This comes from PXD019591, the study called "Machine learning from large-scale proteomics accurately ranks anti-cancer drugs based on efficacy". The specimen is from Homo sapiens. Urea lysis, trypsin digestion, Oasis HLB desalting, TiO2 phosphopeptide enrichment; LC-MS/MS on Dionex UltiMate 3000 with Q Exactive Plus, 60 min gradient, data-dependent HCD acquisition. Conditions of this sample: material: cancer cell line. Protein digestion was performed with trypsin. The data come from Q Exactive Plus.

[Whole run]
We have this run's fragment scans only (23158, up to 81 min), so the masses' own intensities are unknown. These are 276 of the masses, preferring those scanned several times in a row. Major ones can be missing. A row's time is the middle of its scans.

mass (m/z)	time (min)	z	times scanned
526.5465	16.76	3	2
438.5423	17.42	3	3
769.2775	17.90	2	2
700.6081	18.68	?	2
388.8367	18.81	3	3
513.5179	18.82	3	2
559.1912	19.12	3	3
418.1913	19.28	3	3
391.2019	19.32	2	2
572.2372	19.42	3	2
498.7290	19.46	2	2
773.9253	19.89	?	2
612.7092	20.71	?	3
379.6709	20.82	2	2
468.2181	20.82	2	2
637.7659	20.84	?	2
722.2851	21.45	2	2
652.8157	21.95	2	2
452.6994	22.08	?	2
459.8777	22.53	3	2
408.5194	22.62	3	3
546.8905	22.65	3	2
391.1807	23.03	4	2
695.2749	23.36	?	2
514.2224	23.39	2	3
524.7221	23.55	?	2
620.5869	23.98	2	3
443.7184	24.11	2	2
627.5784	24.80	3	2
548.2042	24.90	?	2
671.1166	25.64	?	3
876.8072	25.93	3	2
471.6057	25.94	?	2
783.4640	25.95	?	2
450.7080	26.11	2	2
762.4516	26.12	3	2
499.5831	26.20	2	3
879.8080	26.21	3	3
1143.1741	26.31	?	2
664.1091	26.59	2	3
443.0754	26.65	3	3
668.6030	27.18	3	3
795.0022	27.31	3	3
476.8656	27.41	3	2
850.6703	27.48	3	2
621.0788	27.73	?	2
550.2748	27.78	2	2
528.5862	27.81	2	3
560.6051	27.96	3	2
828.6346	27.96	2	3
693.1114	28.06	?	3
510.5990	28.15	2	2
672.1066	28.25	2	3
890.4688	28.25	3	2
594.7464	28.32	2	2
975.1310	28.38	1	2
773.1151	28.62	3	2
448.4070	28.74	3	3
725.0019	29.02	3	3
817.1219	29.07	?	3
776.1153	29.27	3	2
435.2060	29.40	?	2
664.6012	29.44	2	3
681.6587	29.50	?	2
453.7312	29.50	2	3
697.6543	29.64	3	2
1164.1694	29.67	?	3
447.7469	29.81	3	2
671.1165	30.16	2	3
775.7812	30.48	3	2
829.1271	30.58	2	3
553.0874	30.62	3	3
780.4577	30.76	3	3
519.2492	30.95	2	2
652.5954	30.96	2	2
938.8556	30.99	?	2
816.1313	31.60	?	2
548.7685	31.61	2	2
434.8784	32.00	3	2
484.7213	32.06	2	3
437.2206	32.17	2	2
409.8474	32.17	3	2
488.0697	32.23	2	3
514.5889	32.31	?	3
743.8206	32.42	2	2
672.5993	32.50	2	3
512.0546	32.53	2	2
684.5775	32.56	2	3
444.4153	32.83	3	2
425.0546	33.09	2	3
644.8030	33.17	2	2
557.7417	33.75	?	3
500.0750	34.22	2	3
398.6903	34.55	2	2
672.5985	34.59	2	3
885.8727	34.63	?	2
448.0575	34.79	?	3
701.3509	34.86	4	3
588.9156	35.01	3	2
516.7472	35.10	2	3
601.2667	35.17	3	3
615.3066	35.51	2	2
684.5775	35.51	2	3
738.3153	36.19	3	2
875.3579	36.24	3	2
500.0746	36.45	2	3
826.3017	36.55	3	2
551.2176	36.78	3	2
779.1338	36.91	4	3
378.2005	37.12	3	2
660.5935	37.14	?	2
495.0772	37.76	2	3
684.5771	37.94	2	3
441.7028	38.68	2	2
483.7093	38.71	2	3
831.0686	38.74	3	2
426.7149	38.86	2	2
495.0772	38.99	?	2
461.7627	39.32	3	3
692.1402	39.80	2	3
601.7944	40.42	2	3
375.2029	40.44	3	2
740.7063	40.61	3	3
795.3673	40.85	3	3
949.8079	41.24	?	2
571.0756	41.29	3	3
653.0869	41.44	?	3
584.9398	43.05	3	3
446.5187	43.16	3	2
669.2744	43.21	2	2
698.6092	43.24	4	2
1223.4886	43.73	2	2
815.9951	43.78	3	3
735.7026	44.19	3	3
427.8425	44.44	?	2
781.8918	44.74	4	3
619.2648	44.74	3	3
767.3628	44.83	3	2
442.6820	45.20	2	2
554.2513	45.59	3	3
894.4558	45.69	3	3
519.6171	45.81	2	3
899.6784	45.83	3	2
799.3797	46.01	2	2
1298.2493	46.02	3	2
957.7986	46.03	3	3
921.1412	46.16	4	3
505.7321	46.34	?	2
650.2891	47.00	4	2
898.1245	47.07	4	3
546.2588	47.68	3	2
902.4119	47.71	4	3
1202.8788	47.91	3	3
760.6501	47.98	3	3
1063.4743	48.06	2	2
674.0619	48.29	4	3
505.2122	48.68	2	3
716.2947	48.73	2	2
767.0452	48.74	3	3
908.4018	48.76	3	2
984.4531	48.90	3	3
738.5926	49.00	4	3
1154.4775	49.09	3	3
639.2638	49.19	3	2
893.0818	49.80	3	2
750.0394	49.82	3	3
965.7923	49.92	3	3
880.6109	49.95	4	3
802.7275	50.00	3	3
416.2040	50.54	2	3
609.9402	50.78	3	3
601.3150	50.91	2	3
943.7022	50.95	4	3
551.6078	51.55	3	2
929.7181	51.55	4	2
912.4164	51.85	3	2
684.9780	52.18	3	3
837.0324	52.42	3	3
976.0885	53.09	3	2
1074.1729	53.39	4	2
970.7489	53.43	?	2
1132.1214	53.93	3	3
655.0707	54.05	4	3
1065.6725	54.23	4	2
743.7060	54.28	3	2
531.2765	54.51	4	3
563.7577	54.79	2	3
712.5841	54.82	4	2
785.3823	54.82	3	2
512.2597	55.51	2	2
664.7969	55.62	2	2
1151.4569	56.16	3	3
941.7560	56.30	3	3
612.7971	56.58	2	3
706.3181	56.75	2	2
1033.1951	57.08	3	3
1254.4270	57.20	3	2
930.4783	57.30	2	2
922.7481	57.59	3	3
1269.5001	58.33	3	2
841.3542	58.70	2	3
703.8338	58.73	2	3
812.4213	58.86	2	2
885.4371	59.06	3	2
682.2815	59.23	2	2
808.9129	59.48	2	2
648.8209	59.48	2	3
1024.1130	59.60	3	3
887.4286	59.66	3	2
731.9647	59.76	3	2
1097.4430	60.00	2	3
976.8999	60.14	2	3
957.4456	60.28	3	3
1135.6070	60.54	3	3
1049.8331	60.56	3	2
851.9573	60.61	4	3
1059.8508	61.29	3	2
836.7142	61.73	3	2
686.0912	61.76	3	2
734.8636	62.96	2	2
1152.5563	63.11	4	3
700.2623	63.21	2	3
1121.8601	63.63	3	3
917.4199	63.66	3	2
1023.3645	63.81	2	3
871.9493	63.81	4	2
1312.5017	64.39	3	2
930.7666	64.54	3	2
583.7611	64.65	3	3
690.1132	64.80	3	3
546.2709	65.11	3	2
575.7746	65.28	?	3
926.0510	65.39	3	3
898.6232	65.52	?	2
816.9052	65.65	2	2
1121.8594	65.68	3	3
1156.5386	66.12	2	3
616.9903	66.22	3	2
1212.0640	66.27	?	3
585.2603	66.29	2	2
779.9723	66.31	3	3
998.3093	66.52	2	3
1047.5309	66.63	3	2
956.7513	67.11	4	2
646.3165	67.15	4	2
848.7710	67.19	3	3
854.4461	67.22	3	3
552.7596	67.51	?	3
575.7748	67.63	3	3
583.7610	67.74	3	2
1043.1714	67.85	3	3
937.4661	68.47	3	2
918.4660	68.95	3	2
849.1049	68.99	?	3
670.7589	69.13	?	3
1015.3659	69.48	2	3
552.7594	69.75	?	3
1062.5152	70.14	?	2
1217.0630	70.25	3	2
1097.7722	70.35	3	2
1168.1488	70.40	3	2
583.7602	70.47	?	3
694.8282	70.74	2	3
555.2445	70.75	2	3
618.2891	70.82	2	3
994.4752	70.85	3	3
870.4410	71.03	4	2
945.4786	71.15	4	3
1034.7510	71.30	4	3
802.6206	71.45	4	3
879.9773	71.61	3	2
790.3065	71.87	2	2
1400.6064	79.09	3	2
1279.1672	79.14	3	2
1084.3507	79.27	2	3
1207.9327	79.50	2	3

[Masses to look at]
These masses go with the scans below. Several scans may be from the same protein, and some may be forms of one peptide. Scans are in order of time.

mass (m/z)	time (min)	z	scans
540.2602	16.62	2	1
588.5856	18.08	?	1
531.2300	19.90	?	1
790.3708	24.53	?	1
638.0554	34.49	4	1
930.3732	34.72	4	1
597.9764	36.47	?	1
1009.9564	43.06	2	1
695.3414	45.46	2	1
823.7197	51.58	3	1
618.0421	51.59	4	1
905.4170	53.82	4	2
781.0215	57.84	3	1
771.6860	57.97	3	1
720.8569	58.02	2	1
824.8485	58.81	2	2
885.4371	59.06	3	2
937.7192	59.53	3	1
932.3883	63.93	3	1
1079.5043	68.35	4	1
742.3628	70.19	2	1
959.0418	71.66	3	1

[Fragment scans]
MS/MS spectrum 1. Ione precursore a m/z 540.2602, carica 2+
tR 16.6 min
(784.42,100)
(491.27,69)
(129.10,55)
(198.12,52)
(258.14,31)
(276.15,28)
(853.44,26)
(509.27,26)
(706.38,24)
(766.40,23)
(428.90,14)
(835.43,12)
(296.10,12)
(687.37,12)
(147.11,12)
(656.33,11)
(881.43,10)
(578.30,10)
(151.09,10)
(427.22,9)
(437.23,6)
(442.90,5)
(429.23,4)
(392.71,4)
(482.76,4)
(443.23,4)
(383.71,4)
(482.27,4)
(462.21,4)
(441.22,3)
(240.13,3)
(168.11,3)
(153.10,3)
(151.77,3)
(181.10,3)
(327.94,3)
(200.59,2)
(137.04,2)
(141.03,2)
Ions assigned: 129.10 -> y1-H2O+, 147.11 -> y1+, 198.12 -> b2-H3PO4+, 258.14 -> y2-H2O+, 276.15 -> y2+, 296.10 -> b2+, 383.71 -> y7-H2O++, 392.71 -> y7++, 427.22 -> y8-H3PO4++, 462.21 -> y4+, 491.27 -> prec-H3PO4++, 509.27 -> internal PPKAD, 687.37 -> y6+, 706.38 -> b7-H3PO4+, 766.40 -> y7-H2O+, 784.42 -> y7+, 835.43 -> b8-H3PO4+, 853.44 -> y8-H3PO4+
Leading candidate: KS[Phospho]PPKADEK, 0.99
Protein: Peptidyl-prolyl cis-trans isomerase G (PPIG, Q13427)

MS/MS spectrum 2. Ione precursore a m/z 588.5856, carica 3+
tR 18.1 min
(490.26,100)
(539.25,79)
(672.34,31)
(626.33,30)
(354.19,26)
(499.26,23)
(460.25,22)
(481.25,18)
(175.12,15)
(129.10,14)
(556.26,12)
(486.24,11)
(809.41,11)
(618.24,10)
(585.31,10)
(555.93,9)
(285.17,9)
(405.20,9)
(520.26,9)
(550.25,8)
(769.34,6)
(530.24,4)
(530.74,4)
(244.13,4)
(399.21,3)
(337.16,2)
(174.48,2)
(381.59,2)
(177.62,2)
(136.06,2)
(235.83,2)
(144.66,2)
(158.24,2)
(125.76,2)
Ions assigned: 175.12 -> y1+, 244.13 -> b2+, 399.21 -> y3+, 405.20 -> y7++, 486.24 -> y4+, 555.93 -> prec-H3PO4+++, 556.26 -> y10++, 585.31 -> y5+, 672.34 -> y6+, 769.34 -> y14-H3PO4++, 809.41 -> y7+
Leading candidate: KDS[Phospho]QNSSQHSVSSHR, 0.85; KDSQNS[Phospho]SQHSVSSHR, 0.05; KDSQNSS[Phospho]QHSVSSHR, 0.05
Same sequence; the site is what is uncertain.
Protein: Membrane-associated guanylate kinase, WW and PDZ domain-containing protein 1 (MAGI1, Q96QZ7)

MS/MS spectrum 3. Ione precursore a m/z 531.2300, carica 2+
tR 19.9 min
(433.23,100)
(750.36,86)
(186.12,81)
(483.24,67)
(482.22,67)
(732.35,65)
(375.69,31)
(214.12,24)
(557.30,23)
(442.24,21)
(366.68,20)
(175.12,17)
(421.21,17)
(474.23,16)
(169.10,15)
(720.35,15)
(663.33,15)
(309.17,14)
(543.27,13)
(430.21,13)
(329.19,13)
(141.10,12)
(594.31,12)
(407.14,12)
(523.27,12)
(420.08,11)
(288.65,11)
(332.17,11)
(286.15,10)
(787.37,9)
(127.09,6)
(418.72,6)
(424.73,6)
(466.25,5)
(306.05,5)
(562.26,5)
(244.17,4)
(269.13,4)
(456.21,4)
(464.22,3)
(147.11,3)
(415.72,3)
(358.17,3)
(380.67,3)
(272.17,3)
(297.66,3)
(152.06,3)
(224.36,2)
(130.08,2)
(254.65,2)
Ions assigned: 175.12 -> y1+, 186.12 -> a2+, 214.12 -> b2+, 272.17 -> y2+, 297.66 -> y6++, 329.19 -> y3+, 332.17 -> y7-H3PO4++, 375.69 -> y8-H3PO4++, 466.25 -> y4+, 523.27 -> y5+, 594.31 -> y6+, 663.33 -> y7-H3PO4+, 750.36 -> y8-H3PO4+
Leading candidate: NVSS[Phospho]AGHGPR, 0.99
Protein: GRB2-associated-binding protein 2 (GAB2, Q9UQC2)

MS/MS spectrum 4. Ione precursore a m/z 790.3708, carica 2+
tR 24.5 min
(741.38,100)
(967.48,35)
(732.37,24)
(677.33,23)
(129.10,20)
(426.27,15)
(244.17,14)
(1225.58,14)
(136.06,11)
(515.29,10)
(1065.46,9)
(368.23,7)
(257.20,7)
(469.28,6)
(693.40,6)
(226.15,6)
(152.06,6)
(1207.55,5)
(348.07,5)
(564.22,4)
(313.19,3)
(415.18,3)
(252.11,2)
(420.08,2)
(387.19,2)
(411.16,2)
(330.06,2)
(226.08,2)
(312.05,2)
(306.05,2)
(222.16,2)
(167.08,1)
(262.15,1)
Ions assigned: 129.10 -> y1-H2O+, 226.15 -> y2-H2O+, 244.17 -> y2+, 257.20 -> b2+, 313.19 -> y3-H3PO4+, 368.23 -> b3-H2O+, 387.19 -> internal KEE, 411.16 -> y3+, 426.27 -> y4-H3PO4+, 515.29 -> b4+, 677.33 -> y12-H3PO4++, 741.38 -> prec-H3PO4++, 967.48 -> y9-H3PO4+, 1065.46 -> y9+, 1225.58 -> y11-H3PO4+
Leading candidate: KKEEPSQNDIS[Phospho]PK, 0.99
Protein: Nucleolar RNA helicase 2 (DDX21, Q9NR30)

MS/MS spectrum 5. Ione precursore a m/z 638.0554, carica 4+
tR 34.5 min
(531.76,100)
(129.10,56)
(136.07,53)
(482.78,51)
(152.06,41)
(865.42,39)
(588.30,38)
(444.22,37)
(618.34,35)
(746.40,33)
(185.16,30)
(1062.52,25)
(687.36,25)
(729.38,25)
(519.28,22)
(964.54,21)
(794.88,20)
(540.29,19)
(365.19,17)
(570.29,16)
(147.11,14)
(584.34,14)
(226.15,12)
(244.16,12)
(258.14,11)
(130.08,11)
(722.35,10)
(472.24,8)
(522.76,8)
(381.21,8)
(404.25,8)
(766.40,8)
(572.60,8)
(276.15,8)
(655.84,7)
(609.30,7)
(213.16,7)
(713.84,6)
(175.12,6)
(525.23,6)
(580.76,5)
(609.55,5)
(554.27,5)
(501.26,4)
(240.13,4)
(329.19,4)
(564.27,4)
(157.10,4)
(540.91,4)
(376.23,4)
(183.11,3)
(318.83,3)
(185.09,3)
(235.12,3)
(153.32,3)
Ions assigned: 129.10 -> y1-H2O+, 147.11 -> y1+, 157.10 -> b3++, 226.15 -> b2+, 258.14 -> y2-H2O+, 276.15 -> y2+, 365.19 -> y6-NH3++, 404.25 -> y3+, 472.24 -> internal DEKV, 501.26 -> b5+, 519.28 -> y4+, 570.29 -> b6-H2O+, 588.30 -> b6+, 618.34 -> y5+, 687.36 -> b7+, 722.35 -> b14-H3PO4++, 729.38 -> y6-NH3+, 746.40 -> y6+
Leading candidate: KPSTSSVTS[Phospho]DEKVDYVQVDKEK, 0.55; KPSTSSVT[Phospho]SDEKVDYVQVDKEK, 0.40
Same sequence; the site is what is uncertain.
Protein: GRB2-associated-binding protein 2 (GAB2, Q9UQC2)

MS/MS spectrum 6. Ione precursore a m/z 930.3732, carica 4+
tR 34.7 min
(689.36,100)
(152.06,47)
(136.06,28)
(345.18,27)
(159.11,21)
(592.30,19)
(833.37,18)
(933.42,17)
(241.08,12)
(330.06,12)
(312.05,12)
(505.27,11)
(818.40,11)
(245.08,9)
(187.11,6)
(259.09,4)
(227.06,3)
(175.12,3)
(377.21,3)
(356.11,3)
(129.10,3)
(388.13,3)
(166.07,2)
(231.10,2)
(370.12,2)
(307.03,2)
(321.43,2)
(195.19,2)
Ions assigned: 159.11 -> a2+, 175.12 -> y1+, 187.11 -> b2+, 227.06 -> internal ED-H2O, 231.10 -> internal EE-CO, 241.08 -> internal EE-H2O, 245.08 -> internal ED, 259.09 -> internal EE, 345.18 -> y7++, 370.12 -> internal EEE-H2O, 377.21 -> y3+, 388.13 -> internal EEE, 505.27 -> y5+, 592.30 -> y6+, 689.36 -> y7+, 818.40 -> y8+, 933.42 -> y9+
Leading candidate: SVS[Phospho]DPVEDKKEQESDEEEEEEEEDEPSGATTR, 0.45; SVSDPVEDKKEQES[Phospho]DEEEEEEEEDEPSGATTR, 0.40
Same sequence; the site is what is uncertain.
Protein: Biorientation of chromosomes in cell division protein 1-like 1 (BOD1L1, Q8NFC6)

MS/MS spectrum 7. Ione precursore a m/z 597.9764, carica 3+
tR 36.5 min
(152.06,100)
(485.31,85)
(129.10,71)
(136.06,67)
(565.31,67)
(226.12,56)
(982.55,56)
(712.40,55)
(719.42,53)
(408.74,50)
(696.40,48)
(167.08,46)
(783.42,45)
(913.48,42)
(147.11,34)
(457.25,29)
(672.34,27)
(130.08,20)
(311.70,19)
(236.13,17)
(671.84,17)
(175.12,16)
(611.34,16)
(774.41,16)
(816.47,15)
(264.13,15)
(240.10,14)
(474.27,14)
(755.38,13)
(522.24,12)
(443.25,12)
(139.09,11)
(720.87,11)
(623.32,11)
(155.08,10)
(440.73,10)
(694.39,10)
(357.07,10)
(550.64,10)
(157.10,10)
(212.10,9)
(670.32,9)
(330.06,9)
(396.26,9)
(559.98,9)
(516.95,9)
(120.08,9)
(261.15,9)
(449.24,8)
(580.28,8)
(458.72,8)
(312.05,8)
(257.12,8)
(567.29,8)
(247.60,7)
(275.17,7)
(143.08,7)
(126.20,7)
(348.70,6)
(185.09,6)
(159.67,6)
Ions assigned: 129.10 -> y1-H2O+, 130.08 -> y1-NH3+, 147.11 -> y1+, 396.26 -> b4+, 408.74 -> y7++, 443.25 -> y8-H3PO4++, 485.31 -> y4+, 565.31 -> prec-H3PO4+++, 611.34 -> b6+, 694.39 -> b7-H2O+, 712.40 -> b7+, 719.42 -> y6+, 755.38 -> y13++, 774.41 -> b15-H3PO4++, 783.42 -> y15-H3PO4++, 816.47 -> y7+, 982.55 -> y9-H3PO4+
Leading candidate: KPGLSQTPS[Phospho]PPHPQLK, 0.99
Protein: Cortactin-binding protein 2 (CTTNBP2, Q8WZ74)

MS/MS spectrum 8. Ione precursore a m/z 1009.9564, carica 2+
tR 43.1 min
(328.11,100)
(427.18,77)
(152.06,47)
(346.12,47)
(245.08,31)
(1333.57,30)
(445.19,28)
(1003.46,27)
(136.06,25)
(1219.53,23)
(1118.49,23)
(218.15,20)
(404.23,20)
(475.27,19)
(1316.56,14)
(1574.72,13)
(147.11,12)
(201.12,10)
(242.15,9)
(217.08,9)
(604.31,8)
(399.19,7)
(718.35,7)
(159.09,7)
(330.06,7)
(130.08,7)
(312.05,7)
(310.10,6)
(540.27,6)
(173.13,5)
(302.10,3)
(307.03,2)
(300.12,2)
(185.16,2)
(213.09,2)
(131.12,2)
Ions assigned: 147.11 -> y1+, 159.09 -> W immonium, 201.12 -> y2-NH3+, 217.08 -> a2+, 218.15 -> y2+, 242.15 -> internal IQ, 245.08 -> b2+, 328.11 -> b3-H2O+, 346.12 -> b3+, 404.23 -> y3+, 427.18 -> b4-H2O+, 445.19 -> b4+, 475.27 -> y4+, 540.27 -> b5-H2O+, 604.31 -> y5+, 718.35 -> y6+, 1003.46 -> y9+, 1118.49 -> y10+, 1219.53 -> y11+, 1316.56 -> y12-NH3+, 1333.57 -> y12+, 1574.72 -> y14+
Leading candidate: DQ[Deamidated]TVIQNTDGNNNEAWAK, 0.98
Protein: Serotransferrin (TF, Q29443, Bos taurus), a common contaminant

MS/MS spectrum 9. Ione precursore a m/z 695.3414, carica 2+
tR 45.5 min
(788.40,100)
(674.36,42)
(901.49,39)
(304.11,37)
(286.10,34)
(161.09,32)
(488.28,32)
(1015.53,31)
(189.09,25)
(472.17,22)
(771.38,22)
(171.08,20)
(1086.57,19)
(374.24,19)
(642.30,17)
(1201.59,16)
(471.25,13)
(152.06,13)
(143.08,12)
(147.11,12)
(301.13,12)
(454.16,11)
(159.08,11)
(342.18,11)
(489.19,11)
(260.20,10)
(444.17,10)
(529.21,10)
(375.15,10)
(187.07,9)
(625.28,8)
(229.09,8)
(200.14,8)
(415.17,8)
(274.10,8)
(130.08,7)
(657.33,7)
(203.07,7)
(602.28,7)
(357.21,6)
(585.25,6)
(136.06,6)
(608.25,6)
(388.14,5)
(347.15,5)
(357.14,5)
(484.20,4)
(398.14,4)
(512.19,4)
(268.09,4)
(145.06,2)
Ions assigned: 130.08 -> y1-NH3+, 147.11 -> y1+, 161.09 -> a2+, 171.08 -> b2-H2O+, 187.07 -> internal DA, 189.09 -> b2+, 203.07 -> internal SD, 229.09 -> internal NN, 260.20 -> y2+, 274.10 -> internal SDA, 286.10 -> b3-H2O+, 304.11 -> b3+, 342.18 -> internal NIN, 347.15 -> a4+, 357.14 -> b4-H2O+, 357.21 -> y3-NH3+, 374.24 -> y3+, 375.15 -> b4+, 388.14 -> internal SDAN, 415.17 -> internal NWN, 471.25 -> y4-NH3+, 472.17 -> b5-NH3+, 488.28 -> y4+, 489.19 -> b5+, 529.21 -> internal NWNN, 585.25 -> b6-NH3+, 602.28 -> b6+, 657.33 -> y5-NH3+, 674.36 -> y5+, 771.38 -> y6-NH3+, 788.40 -> y6+, 901.49 -> y7+, 1015.53 -> y8+, 1086.57 -> y9+, 1201.59 -> y10+
Leading candidate: TSDANINWNNLK, 0.99
Protein: Serotransferrin (TF, Q29443, Bos taurus), a common contaminant

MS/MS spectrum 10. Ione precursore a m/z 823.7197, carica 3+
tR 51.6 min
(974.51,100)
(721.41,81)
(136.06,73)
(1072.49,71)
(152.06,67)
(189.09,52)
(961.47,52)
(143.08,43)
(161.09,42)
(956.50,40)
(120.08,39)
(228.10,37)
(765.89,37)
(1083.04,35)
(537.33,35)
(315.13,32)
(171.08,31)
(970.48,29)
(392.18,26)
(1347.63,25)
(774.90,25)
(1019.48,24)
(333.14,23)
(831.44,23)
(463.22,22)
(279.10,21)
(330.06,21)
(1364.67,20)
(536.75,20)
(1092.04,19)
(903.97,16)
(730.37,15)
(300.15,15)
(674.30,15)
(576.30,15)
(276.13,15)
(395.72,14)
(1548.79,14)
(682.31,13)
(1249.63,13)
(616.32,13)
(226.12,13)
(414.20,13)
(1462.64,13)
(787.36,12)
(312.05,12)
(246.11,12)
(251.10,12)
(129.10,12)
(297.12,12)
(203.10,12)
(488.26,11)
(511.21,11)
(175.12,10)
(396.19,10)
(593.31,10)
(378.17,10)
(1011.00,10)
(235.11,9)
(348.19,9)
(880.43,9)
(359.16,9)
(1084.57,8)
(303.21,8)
Ions assigned: 120.08 -> F immonium, 129.10 -> y1-H2O+, 161.09 -> a2+, 171.08 -> b2-H2O+, 189.09 -> b2+, 226.12 -> internal QP, 228.10 -> b3-H2O+, 246.11 -> b3+, 251.10 -> internal DY-CO, 276.13 -> internal FQ, 279.10 -> internal DY, 300.15 -> internal ALD, 303.21 -> y2+, 315.13 -> b4-H2O+, 333.14 -> b4+, 348.19 -> internal YLA, 359.16 -> internal GSVD, 392.18 -> internal DYL, 395.72 -> y7-H3PO4++, 414.20 -> b5-H2O+, 463.22 -> internal DYLA, 536.75 -> y9++, 537.33 -> y4+, 721.41 -> y6+, 774.90 -> y14-H3PO4++, 831.44 -> y15-H3PO4++, 880.43 -> y15++, 970.48 -> y17-H3PO4++, 974.51 -> y9-H3PO4+, 1019.48 -> y17++, 1072.49 -> y9+, 1092.04 -> y20-H3PO4++, 1249.63 -> y11-H3PO4+, 1347.63 -> y11+, 1364.67 -> y12-H3PO4+, 1462.64 -> y12+, 1548.79 -> y14-H3PO4+
Leading candidate: STGSVDYLALDFQPSS[Phospho]PSPHRK, 0.95
Protein: GRB2-associated-binding protein 2 (GAB2, Q9UQC2)

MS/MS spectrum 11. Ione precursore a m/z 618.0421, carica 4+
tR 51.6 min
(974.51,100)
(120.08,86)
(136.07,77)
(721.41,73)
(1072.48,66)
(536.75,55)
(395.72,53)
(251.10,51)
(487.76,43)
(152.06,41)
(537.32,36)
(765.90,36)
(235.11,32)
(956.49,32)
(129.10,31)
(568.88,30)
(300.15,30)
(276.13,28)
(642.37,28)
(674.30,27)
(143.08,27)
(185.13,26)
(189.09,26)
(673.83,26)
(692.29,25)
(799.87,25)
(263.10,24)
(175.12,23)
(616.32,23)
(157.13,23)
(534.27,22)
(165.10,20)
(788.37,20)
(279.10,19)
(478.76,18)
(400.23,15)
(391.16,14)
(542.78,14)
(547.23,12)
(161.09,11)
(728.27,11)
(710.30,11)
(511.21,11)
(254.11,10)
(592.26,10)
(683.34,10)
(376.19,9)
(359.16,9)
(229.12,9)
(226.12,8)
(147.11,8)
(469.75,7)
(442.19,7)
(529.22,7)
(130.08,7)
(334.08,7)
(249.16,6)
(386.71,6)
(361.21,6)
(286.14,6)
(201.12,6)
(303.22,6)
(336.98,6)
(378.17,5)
Same neutral mass as scan 10, in a different charge state and at about the same time. Recurring here: scan 10's b2+, y2+, y4+, y6+, y9+ and y9++.
Ions assigned: 120.08 -> F immonium, 129.10 -> y1-H2O+, 130.08 -> y1-NH3+, 136.07 -> Y immonium, 147.11 -> y1+, 157.13 -> internal LA-CO, 161.09 -> a2+, 185.13 -> internal LA, 189.09 -> b2+, 201.12 -> internal LD-CO, 226.12 -> internal QP, 229.12 -> internal LD, 235.11 -> internal DF-CO, 263.10 -> internal DF, 276.13 -> internal FQ, 300.15 -> internal ALD, 303.22 -> y2+, 359.16 -> internal GSVD, 361.21 -> y6++, 376.19 -> internal LDF, 391.16 -> internal DFQ, 395.72 -> y7-H3PO4++, 487.76 -> y9-H3PO4++, 529.22 -> b6-H2O+, 536.75 -> y9++, 537.32 -> y4+, 547.23 -> b6+, 592.26 -> y10-NH3++, 674.30 -> y11++, 692.29 -> b7-H2O+, 710.30 -> b7+, 721.41 -> y6+, 788.37 -> y13++, 974.51 -> y9-H3PO4+, 1072.48 -> y9+
Leading candidate: STGSVDYLALDFQPSS[Phospho]PSPHRK, 0.95
Protein: GRB2-associated-binding protein 2 (GAB2, Q9UQC2)

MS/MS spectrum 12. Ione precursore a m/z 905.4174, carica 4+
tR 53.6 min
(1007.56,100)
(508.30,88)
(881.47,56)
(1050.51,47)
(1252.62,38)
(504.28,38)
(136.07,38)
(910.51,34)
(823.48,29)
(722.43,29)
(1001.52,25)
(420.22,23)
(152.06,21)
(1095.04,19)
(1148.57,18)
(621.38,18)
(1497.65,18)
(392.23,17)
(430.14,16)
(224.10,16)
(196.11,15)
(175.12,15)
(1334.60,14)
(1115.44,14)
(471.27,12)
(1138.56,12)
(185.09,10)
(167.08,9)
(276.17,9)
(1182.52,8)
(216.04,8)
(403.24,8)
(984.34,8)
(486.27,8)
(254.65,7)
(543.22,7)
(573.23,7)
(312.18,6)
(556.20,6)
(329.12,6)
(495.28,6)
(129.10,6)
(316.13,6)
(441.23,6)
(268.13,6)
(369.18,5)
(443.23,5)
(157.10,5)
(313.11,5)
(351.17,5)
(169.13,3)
Ions assigned: 157.10 -> internal SP-CO, 167.08 -> internal SP-H2O, 175.12 -> y1+, 185.09 -> internal SP, 254.65 -> y4++, 312.18 -> y2+, 316.13 -> internal PMS, 403.24 -> y7-H2O++, 430.14 -> internal S[Phospho]VY, 495.28 -> y9-H2O++, 504.28 -> y9++, 508.30 -> y4+, 543.22 -> internal S[Phospho]VYI, 556.20 -> b6-NH3+, 573.23 -> b6+, 621.38 -> y5+, 722.43 -> y6+, 823.48 -> y7+, 910.51 -> y8+, 984.34 -> b9-H2O+, 1007.56 -> y9+, 1095.04 -> y20++, 1115.44 -> b10+, 1138.56 -> y21++, 1252.62 -> y23++
Leading candidate: AGDNSQS[Phospho]VYIPMSPGAHHFDSLGYPSTTLPVHR, 0.55; AGDNSQSVY[Phospho]IPMSPGAHHFDSLGYPSTTLPVHR, 0.25; AGDNS[Phospho]QSVYIPMSPGAHHFDSLGYPSTTLPVHR, 0.10
Same sequence; the site is what is uncertain.
Protein: GRB2-associated-binding protein 2 (GAB2, Q9UQC2)

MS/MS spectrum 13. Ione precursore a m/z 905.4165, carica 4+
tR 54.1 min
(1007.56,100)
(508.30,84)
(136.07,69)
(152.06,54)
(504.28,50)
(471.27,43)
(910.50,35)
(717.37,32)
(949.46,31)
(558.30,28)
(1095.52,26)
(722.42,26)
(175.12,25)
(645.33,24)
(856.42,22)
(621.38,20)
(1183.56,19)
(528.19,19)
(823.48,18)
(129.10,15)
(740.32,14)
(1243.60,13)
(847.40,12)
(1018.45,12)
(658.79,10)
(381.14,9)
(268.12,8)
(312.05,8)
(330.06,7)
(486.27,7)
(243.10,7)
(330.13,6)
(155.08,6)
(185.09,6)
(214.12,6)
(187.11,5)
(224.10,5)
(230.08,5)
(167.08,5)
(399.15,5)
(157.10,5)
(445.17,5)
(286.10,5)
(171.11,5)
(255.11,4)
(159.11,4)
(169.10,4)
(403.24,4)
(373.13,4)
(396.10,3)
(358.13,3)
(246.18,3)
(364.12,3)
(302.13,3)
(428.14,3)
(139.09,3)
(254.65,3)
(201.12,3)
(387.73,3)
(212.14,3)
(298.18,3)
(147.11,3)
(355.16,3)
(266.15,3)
Ions assigned: 155.08 -> internal PG, 157.10 -> internal PS-CO, 159.11 -> internal SV-CO, 167.08 -> internal PS-H2O, 169.10 -> internal SV-H2O, 171.11 -> internal LG, 175.12 -> y1+, 185.09 -> internal PS, 187.11 -> internal SV, 201.12 -> internal SL, 230.08 -> internal DN, 254.65 -> y4++, 358.13 -> b4+, 396.10 -> internal PMS[Phospho], 403.24 -> y7-H2O++, 428.14 -> b5-NH3+, 445.17 -> b5+, 504.28 -> y9++, 508.30 -> y4+, 621.38 -> y5+, 722.42 -> y6+, 823.48 -> y7+, 910.50 -> y8+, 1007.56 -> y9+, 1018.45 -> b10-NH3+, 1243.60 -> y23-H3PO4++
Leading candidate: AGDNSQSVYIPMS[Phospho]PGAHHFDSLGYPSTTLPVHR, 0.60; AGDNSQSVYIPMSPGAHHFDS[Phospho]LGYPSTTLPVHR, 0.25
Same sequence; the site is what is uncertain.
Protein: GRB2-associated-binding protein 2 (GAB2, Q9UQC2)

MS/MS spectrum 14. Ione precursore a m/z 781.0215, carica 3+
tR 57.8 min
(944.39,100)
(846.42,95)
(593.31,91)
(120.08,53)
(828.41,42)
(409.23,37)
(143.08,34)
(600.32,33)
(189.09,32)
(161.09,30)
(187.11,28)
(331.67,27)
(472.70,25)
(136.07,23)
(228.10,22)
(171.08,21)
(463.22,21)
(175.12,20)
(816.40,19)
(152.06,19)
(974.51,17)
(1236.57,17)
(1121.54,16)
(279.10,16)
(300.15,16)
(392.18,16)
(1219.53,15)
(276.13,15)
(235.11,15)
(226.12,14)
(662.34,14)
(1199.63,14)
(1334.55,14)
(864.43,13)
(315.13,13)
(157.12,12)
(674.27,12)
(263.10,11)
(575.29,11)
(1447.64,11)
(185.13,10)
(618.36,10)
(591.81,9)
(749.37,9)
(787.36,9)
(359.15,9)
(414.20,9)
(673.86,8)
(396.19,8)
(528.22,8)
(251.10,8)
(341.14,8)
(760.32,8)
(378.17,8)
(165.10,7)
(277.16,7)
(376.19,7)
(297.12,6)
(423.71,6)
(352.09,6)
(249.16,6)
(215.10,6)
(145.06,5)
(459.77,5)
Compared with scan 10, the neutral mass is about 128.09 Da lighter. Recurring here: scan 10's b2+. Moved by the same mass, divided by the ion's charge: that scan's y2+ to 175.12 (y1+ here), y4+ to 409.23 (y3+ here), y6+ to 593.31 (y5+ here), y9+ to 944.39 (y8+ here), y9++ to 472.70 (y8++ here).
Ions assigned: 120.08 -> F immonium, 145.06 -> internal GS, 161.09 -> a2+, 171.08 -> b2-H2O+, 175.12 -> y1+, 185.13 -> internal LA, 187.11 -> internal SV, 189.09 -> b2+, 215.10 -> internal VD, 226.12 -> internal QP, 228.10 -> b3-H2O+, 235.11 -> internal DF-CO, 251.10 -> internal DY-CO, 263.10 -> internal DF, 276.13 -> internal FQ, 279.10 -> internal DY, 300.15 -> internal ALD, 315.13 -> b4-H2O+, 331.67 -> y6-H3PO4++, 352.09 -> internal PSS[Phospho], 359.15 -> internal GSVD, 376.19 -> internal LDF, 409.23 -> y3+, 414.20 -> b5-H2O+, 423.71 -> y8-H3PO4++, 463.22 -> internal DYLA, 472.70 -> y8++, 528.22 -> y9-NH3++, 593.31 -> y5+, 662.34 -> y6-H3PO4+, 749.37 -> y7-H3PO4+, 846.42 -> y8-H3PO4+, 944.39 -> y8+, 1121.54 -> y10-H3PO4+, 1219.53 -> y10+, 1236.57 -> y11-H3PO4+, 1334.55 -> y11+, 1447.64 -> y12+
Leading candidate: STGSVDYLALDFQPSS[Phospho]PSPHR, 0.98
Protein: GRB2-associated-binding protein 2 (GAB2, Q9UQC2)

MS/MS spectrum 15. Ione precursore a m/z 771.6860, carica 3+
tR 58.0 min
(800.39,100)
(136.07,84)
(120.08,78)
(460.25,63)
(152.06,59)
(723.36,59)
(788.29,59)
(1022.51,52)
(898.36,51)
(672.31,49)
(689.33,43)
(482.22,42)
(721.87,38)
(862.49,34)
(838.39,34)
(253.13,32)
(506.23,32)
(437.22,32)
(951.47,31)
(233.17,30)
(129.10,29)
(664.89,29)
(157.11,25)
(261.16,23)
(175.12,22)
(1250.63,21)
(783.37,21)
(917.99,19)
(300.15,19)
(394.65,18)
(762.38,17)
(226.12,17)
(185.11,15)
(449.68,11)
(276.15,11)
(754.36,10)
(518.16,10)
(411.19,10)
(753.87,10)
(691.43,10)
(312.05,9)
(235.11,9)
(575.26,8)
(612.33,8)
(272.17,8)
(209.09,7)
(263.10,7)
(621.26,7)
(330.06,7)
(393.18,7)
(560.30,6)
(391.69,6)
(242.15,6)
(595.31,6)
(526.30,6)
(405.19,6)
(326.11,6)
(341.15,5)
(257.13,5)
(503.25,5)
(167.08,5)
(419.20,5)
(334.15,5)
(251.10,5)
Ions assigned: 120.08 -> F immonium, 253.13 -> y2+, 300.15 -> b3-NH3+, 394.65 -> y7++, 411.19 -> b8-NH3++, 419.20 -> y4-H2O+, 437.22 -> y4+, 449.68 -> y8-H2O++, 503.25 -> b10-NH3++, 506.23 -> y5-H3PO4+, 560.30 -> b6+, 689.33 -> y13-H3PO4++, 754.36 -> b14-H2O++, 788.29 -> y7+, 838.39 -> b8+, 951.47 -> b9+, 1022.51 -> b10+, 1250.63 -> b12+
Leading candidate: KSTGSVDYLALDFQPSS[Phospho]PSPH, 0.75; KSTGSVDYLALDFQPSSPS[Phospho]PH, 0.10
Same sequence; the site is what is uncertain.
Protein: GRB2-associated-binding protein 2 (GAB2, Q9UQC2)

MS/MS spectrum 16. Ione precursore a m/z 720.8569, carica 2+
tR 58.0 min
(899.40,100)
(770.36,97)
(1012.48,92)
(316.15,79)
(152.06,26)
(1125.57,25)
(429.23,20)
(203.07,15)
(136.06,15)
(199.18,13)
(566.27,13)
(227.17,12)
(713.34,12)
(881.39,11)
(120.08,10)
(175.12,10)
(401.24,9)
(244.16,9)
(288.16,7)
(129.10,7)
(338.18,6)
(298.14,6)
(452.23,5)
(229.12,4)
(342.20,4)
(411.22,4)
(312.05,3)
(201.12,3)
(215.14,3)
Ions assigned: 120.08 -> F immonium, 175.12 -> y1+, 199.18 -> internal LL-CO, 203.07 -> b2+, 227.17 -> internal LL, 288.16 -> a3+, 298.14 -> b3-H2O+, 316.15 -> b3+, 338.18 -> y2+, 342.20 -> internal DLL, 401.24 -> a4+, 411.22 -> b4-H2O+, 429.23 -> b4+, 452.23 -> y3+, 566.27 -> y4+, 713.34 -> y5+, 770.36 -> y6+, 881.39 -> y7-H2O+, 899.40 -> y7+, 1012.48 -> y8+, 1125.57 -> y9+
Leading candidate: SDLLLEGFNNYR, 0.99
Protein: Myosin-10 (MYH10, P35580)

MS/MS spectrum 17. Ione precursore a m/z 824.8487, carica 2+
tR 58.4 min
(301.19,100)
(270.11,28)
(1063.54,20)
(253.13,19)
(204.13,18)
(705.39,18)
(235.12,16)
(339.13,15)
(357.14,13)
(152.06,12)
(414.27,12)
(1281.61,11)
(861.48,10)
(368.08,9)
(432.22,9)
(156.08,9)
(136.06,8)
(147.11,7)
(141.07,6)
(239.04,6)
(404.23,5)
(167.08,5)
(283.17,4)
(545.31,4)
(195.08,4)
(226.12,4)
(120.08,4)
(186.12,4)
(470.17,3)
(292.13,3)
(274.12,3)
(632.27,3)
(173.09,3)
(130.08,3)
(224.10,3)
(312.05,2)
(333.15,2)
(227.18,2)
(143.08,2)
Ions assigned: 120.08 -> F immonium, 130.08 -> y1-NH3+, 141.07 -> b2-H3PO4+, 147.11 -> y1+, 186.12 -> y2-H2O+, 204.13 -> y2+, 239.04 -> b2+, 270.11 -> b3-H3PO4+, 274.12 -> internal GSF-H2O, 283.17 -> y3-H2O+, 292.13 -> internal GSF, 301.19 -> y3+, 357.14 -> b4-H3PO4+, 368.08 -> b3+, 414.27 -> y4+, 705.39 -> y7+, 861.48 -> y9+, 1063.54 -> y11+, 1281.61 -> y13+
Leading candidate: S[Phospho]AESMSDGVGSFLPGK, 0.99
Protein: GRB2-associated-binding protein 2 (GAB2, Q9UQC2)

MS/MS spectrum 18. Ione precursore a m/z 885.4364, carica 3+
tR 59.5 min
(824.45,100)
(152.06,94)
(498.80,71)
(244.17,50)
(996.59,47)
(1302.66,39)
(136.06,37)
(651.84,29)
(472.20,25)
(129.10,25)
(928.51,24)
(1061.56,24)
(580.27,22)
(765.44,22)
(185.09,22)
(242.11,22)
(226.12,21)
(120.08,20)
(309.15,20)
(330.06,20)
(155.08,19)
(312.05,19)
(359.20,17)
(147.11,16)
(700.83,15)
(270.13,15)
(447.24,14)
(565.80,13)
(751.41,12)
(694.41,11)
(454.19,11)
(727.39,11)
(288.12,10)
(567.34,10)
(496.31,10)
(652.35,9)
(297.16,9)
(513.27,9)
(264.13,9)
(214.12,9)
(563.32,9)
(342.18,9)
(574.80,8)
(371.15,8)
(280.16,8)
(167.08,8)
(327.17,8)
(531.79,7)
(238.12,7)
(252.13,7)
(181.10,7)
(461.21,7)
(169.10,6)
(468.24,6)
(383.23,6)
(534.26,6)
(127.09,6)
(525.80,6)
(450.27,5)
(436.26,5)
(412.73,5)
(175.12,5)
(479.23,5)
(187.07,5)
Ions assigned: 129.10 -> y1-H2O+, 147.11 -> y1+, 187.07 -> b2+, 226.12 -> internal APG, 242.11 -> internal PGS, 244.17 -> y2+, 252.13 -> internal PPG, 288.12 -> b3+, 371.15 -> b4-H2O+, 383.23 -> internal PTAI, 412.73 -> y8++, 447.24 -> y9-H3PO4++, 468.24 -> internal PTPTA, 472.20 -> b5-H2O+, 496.31 -> internal PTAIL, 574.80 -> y12-H3PO4++, 580.27 -> y11++, 651.84 -> y14-H3PO4++, 700.83 -> y14++, 727.39 -> y7+, 824.45 -> y8+, 1061.56 -> y11-H3PO4+, 1302.66 -> y14-H3PO4+
Leading candidate: ADTTTPTPTAILAPGSPAS[Phospho]PPGSLEPK, 0.90
Protein: Bromodomain-containing protein 2 (BRD2, P25440)

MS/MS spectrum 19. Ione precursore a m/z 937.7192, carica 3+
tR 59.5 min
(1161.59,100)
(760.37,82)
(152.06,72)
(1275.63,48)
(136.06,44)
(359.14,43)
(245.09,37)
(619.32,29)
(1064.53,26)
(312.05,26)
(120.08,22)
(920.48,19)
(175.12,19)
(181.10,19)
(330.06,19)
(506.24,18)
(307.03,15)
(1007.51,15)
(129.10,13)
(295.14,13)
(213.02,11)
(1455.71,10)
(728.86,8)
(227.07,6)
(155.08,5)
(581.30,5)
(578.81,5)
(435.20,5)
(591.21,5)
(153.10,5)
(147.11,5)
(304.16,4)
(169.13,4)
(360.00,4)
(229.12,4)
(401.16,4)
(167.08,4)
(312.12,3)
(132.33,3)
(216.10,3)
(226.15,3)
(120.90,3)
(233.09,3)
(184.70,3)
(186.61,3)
Ions assigned: 155.08 -> internal PG, 175.12 -> y1+, 216.10 -> internal TN, 245.09 -> internal PM[Oxidation], 304.16 -> y2+, 359.14 -> internal PM[Oxidation]N, 435.20 -> y3+, 506.24 -> y4+, 581.30 -> y11++, 619.32 -> y5+, 760.37 -> y14++, 920.48 -> y8+, 1007.51 -> y9+, 1064.53 -> y10+, 1161.59 -> y11+, 1275.63 -> y12+, 1455.71 -> y14-CH4SO+
Leading candidate: SDS[Phospho]TNSEDNYVPM[Oxidation]NPGSSTLLAMER, 0.25; S[Phospho]DSTNSEDNYVPM[Oxidation]NPGSSTLLAMER, 0.20; SDSTNS[Phospho]EDNYVPM[Oxidation]NPGSSTLLAMER, 0.20; SDST[Phospho]NSEDNYVPM[Oxidation]NPGSSTLLAMER, 0.10
Same sequence; the site is what is uncertain.
Protein: GRB2-associated-binding protein 2 (GAB2, Q9UQC2), if the peptide is right

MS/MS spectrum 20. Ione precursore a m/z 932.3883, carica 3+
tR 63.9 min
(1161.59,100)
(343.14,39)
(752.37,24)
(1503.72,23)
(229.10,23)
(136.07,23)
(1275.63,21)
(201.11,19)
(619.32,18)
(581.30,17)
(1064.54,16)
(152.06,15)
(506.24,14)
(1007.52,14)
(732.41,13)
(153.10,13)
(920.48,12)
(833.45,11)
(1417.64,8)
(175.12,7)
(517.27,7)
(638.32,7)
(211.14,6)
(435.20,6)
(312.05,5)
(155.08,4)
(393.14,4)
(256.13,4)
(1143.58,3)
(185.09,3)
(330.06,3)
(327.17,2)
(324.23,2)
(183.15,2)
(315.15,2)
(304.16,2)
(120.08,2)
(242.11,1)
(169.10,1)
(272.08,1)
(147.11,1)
Ions assigned: 155.08 -> internal PG, 175.12 -> y1+, 201.11 -> internal PM-CO, 229.10 -> internal PM, 242.11 -> internal PGS, 272.08 -> b3-H2O+, 304.16 -> y2+, 343.14 -> internal PMN, 393.14 -> internal DNY, 435.20 -> y3+, 506.24 -> y4+, 581.30 -> y11++, 619.32 -> y5+, 638.32 -> y12++, 732.41 -> y6+, 752.37 -> y14++, 833.45 -> y7+, 920.48 -> y8+, 1007.52 -> y9+, 1064.54 -> y10+, 1143.58 -> y11-H2O+, 1161.59 -> y11+, 1275.63 -> y12+, 1503.72 -> y14+
Leading candidate: SDSTNS[Phospho]EDNYVPMNPGSSTLLAMER, 0.30; SDS[Phospho]TNSEDNYVPMNPGSSTLLAMER, 0.30; S[Phospho]DSTNSEDNYVPMNPGSSTLLAMER, 0.15; SDST[Phospho]NSEDNYVPMNPGSSTLLAMER, 0.15
Same sequence; the site is what is uncertain.
Protein: GRB2-associated-binding protein 2 (GAB2, Q9UQC2)

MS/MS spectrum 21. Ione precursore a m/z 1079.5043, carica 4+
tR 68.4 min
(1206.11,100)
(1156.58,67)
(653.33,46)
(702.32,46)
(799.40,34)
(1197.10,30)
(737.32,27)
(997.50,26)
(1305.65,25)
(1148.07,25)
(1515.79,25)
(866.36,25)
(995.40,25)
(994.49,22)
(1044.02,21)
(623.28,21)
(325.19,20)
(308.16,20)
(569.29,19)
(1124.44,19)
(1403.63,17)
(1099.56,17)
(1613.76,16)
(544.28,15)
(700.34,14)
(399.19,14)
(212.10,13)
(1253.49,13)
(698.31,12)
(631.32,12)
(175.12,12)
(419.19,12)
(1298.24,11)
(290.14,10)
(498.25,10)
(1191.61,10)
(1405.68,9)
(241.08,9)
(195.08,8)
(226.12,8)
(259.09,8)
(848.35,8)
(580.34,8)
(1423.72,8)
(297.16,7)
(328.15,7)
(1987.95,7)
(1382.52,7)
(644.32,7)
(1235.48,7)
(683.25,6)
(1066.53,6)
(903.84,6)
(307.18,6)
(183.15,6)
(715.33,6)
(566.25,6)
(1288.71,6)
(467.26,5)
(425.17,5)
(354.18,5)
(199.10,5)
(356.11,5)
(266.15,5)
Ions assigned: no ion series assigned
Leading candidate: not identified

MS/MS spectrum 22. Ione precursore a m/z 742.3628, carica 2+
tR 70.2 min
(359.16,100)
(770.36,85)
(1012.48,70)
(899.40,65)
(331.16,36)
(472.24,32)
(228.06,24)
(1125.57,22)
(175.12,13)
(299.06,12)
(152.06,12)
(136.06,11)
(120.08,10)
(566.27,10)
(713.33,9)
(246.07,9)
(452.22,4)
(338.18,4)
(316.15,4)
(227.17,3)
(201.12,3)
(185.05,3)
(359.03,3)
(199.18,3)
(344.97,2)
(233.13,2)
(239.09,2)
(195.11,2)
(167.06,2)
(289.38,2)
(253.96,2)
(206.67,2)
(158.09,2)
Against scan 16, this peptide measures about 43.01 Da heavier. Shared peaks include scan 16's y2+, y3+, y4+, y5+, y6+, y7+, y8+ and y9+. Shifted by that mass: scan 16's b2+ to 246.07, b3+ to 359.16, b4+ to 472.24.
Ions assigned: 120.08 -> F immonium, 158.09 -> y1-NH3+, 175.12 -> y1+, 199.18 -> internal LL-CO, 227.17 -> internal LL, 228.06 -> b2-H2O+, 246.07 -> b2+, 331.16 -> a3+, 338.18 -> y2+, 359.16 -> b3+, 452.22 -> y3+, 472.24 -> b4+, 566.27 -> y4+, 713.33 -> y5+, 770.36 -> y6+, 899.40 -> y7+, 1012.48 -> y8+, 1125.57 -> y9+
Leading candidate: [Carbamyl]-SDLLLEGFNNYR, 0.90
Protein: Myosin-10 (MYH10, P35580)

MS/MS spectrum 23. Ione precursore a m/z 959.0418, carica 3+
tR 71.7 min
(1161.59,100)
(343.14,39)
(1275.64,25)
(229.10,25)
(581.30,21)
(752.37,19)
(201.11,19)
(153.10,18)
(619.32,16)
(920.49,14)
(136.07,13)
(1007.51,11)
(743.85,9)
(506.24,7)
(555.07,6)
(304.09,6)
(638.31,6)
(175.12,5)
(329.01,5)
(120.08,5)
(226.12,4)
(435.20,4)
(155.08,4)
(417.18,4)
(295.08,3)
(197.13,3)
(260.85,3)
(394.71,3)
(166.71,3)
Ions assigned: 155.08 -> internal PG, 175.12 -> y1+, 197.13 -> internal VP, 201.11 -> internal PM-CO, 229.10 -> internal PM, 343.14 -> internal PMN, 435.20 -> y3+, 506.24 -> y4+, 581.30 -> y11++, 619.32 -> y5+, 638.31 -> y12++, 743.85 -> y14-NH3++, 752.37 -> y14++, 920.49 -> y8+, 1007.51 -> y9+, 1161.59 -> y11+, 1275.64 -> y12+
Leading candidate: SDS[Phospho]TNS[Phospho]EDNYVPMNPGSSTLLAMER, 0.15; S[Phospho]DSTNS[Phospho]EDNYVPMNPGSSTLLAMER, 0.10; S[Phospho]DS[Phospho]TNSEDNYVPMNPGSSTLLAMER, 0.10; SDS[Phospho]TNSEDNY[Phospho]VPMNPGSSTLLAMER, 0.10
Same sequence; the site is what is uncertain.
Protein: GRB2-associated-binding protein 2 (GAB2, Q9UQC2), if the peptide is right

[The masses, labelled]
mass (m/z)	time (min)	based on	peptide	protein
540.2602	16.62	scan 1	KS[Phospho]PPKADEK	PPIG
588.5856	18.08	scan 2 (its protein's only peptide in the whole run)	KDS[Phospho]QNSSQHSVSSHR (site uncertain)	MAGI1 (rests on one peptide)
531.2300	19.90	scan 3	NVSS[Phospho]AGHGPR	GAB2
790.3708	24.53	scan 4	KKEEPSQNDIS[Phospho]PK	DDX21
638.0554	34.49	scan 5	KPSTSSVTS[Phospho]DEKVDYVQVDKEK (site uncertain)	GAB2
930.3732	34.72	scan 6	SVS[Phospho]DPVEDKKEQESDEEEEEEEEDEPSGATTR (site uncertain)	BOD1L1
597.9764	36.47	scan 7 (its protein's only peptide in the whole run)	KPGLSQTPS[Phospho]PPHPQLK	CTTNBP2 (rests on one peptide)
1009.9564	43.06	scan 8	DQ[Deamidated]TVIQNTDGNNNEAWAK	TF of Bos taurus, a contaminant
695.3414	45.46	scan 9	TSDANINWNNLK	TF of Bos taurus, a contaminant
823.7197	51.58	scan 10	STGSVDYLALDFQPSS[Phospho]PSPHRK	GAB2
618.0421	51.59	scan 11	STGSVDYLALDFQPSS[Phospho]PSPHRK	GAB2
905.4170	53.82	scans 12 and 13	AGDNSQSVYIPMS[Phospho]PGAHHFDSLGYPSTTLPVHR (site uncertain)	GAB2
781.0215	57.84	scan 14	STGSVDYLALDFQPSS[Phospho]PSPHR	GAB2
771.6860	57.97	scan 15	KSTGSVDYLALDFQPSS[Phospho]PSPH (site uncertain)	GAB2
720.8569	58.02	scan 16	SDLLLEGFNNYR	MYH10
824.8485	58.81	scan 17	S[Phospho]AESMSDGVGSFLPGK	GAB2
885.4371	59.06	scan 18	ADTTTPTPTAILAPGSPAS[Phospho]PPGSLEPK	BRD2
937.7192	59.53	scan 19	SDS[Phospho]TNSEDNYVPM[Oxidation]NPGSSTLLAMER (only a guess)	GAB2, if the peptide is right
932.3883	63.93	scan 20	SDSTNS[Phospho]EDNYVPMNPGSSTLLAMER (site uncertain)	GAB2
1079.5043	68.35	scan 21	unlabelled	-
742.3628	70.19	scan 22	[Carbamyl]-SDLLLEGFNNYR	MYH10
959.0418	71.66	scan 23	SDS[Phospho]TNS[Phospho]EDNYVPMNPGSSTLLAMER (only a guess)	GAB2, if the peptide is right

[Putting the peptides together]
- Scans 3, 5, 10, 11, 12, 13, 14, 15, 17 and 20: 8 peptides of GRB2-associated-binding protein 2 (GAB2, Q9UQC2). These scans cover residues 130-139, 422-437, 443-500 and 607-650 of its 676 residues. Scans 19 and 23 may belong here too.
- Scans 8 and 9: 2 peptides of Serotransferrin (TF, Q29443, Bos taurus), a common contaminant. These scans cover residues 457-468 and 561-578 of its 704 residues.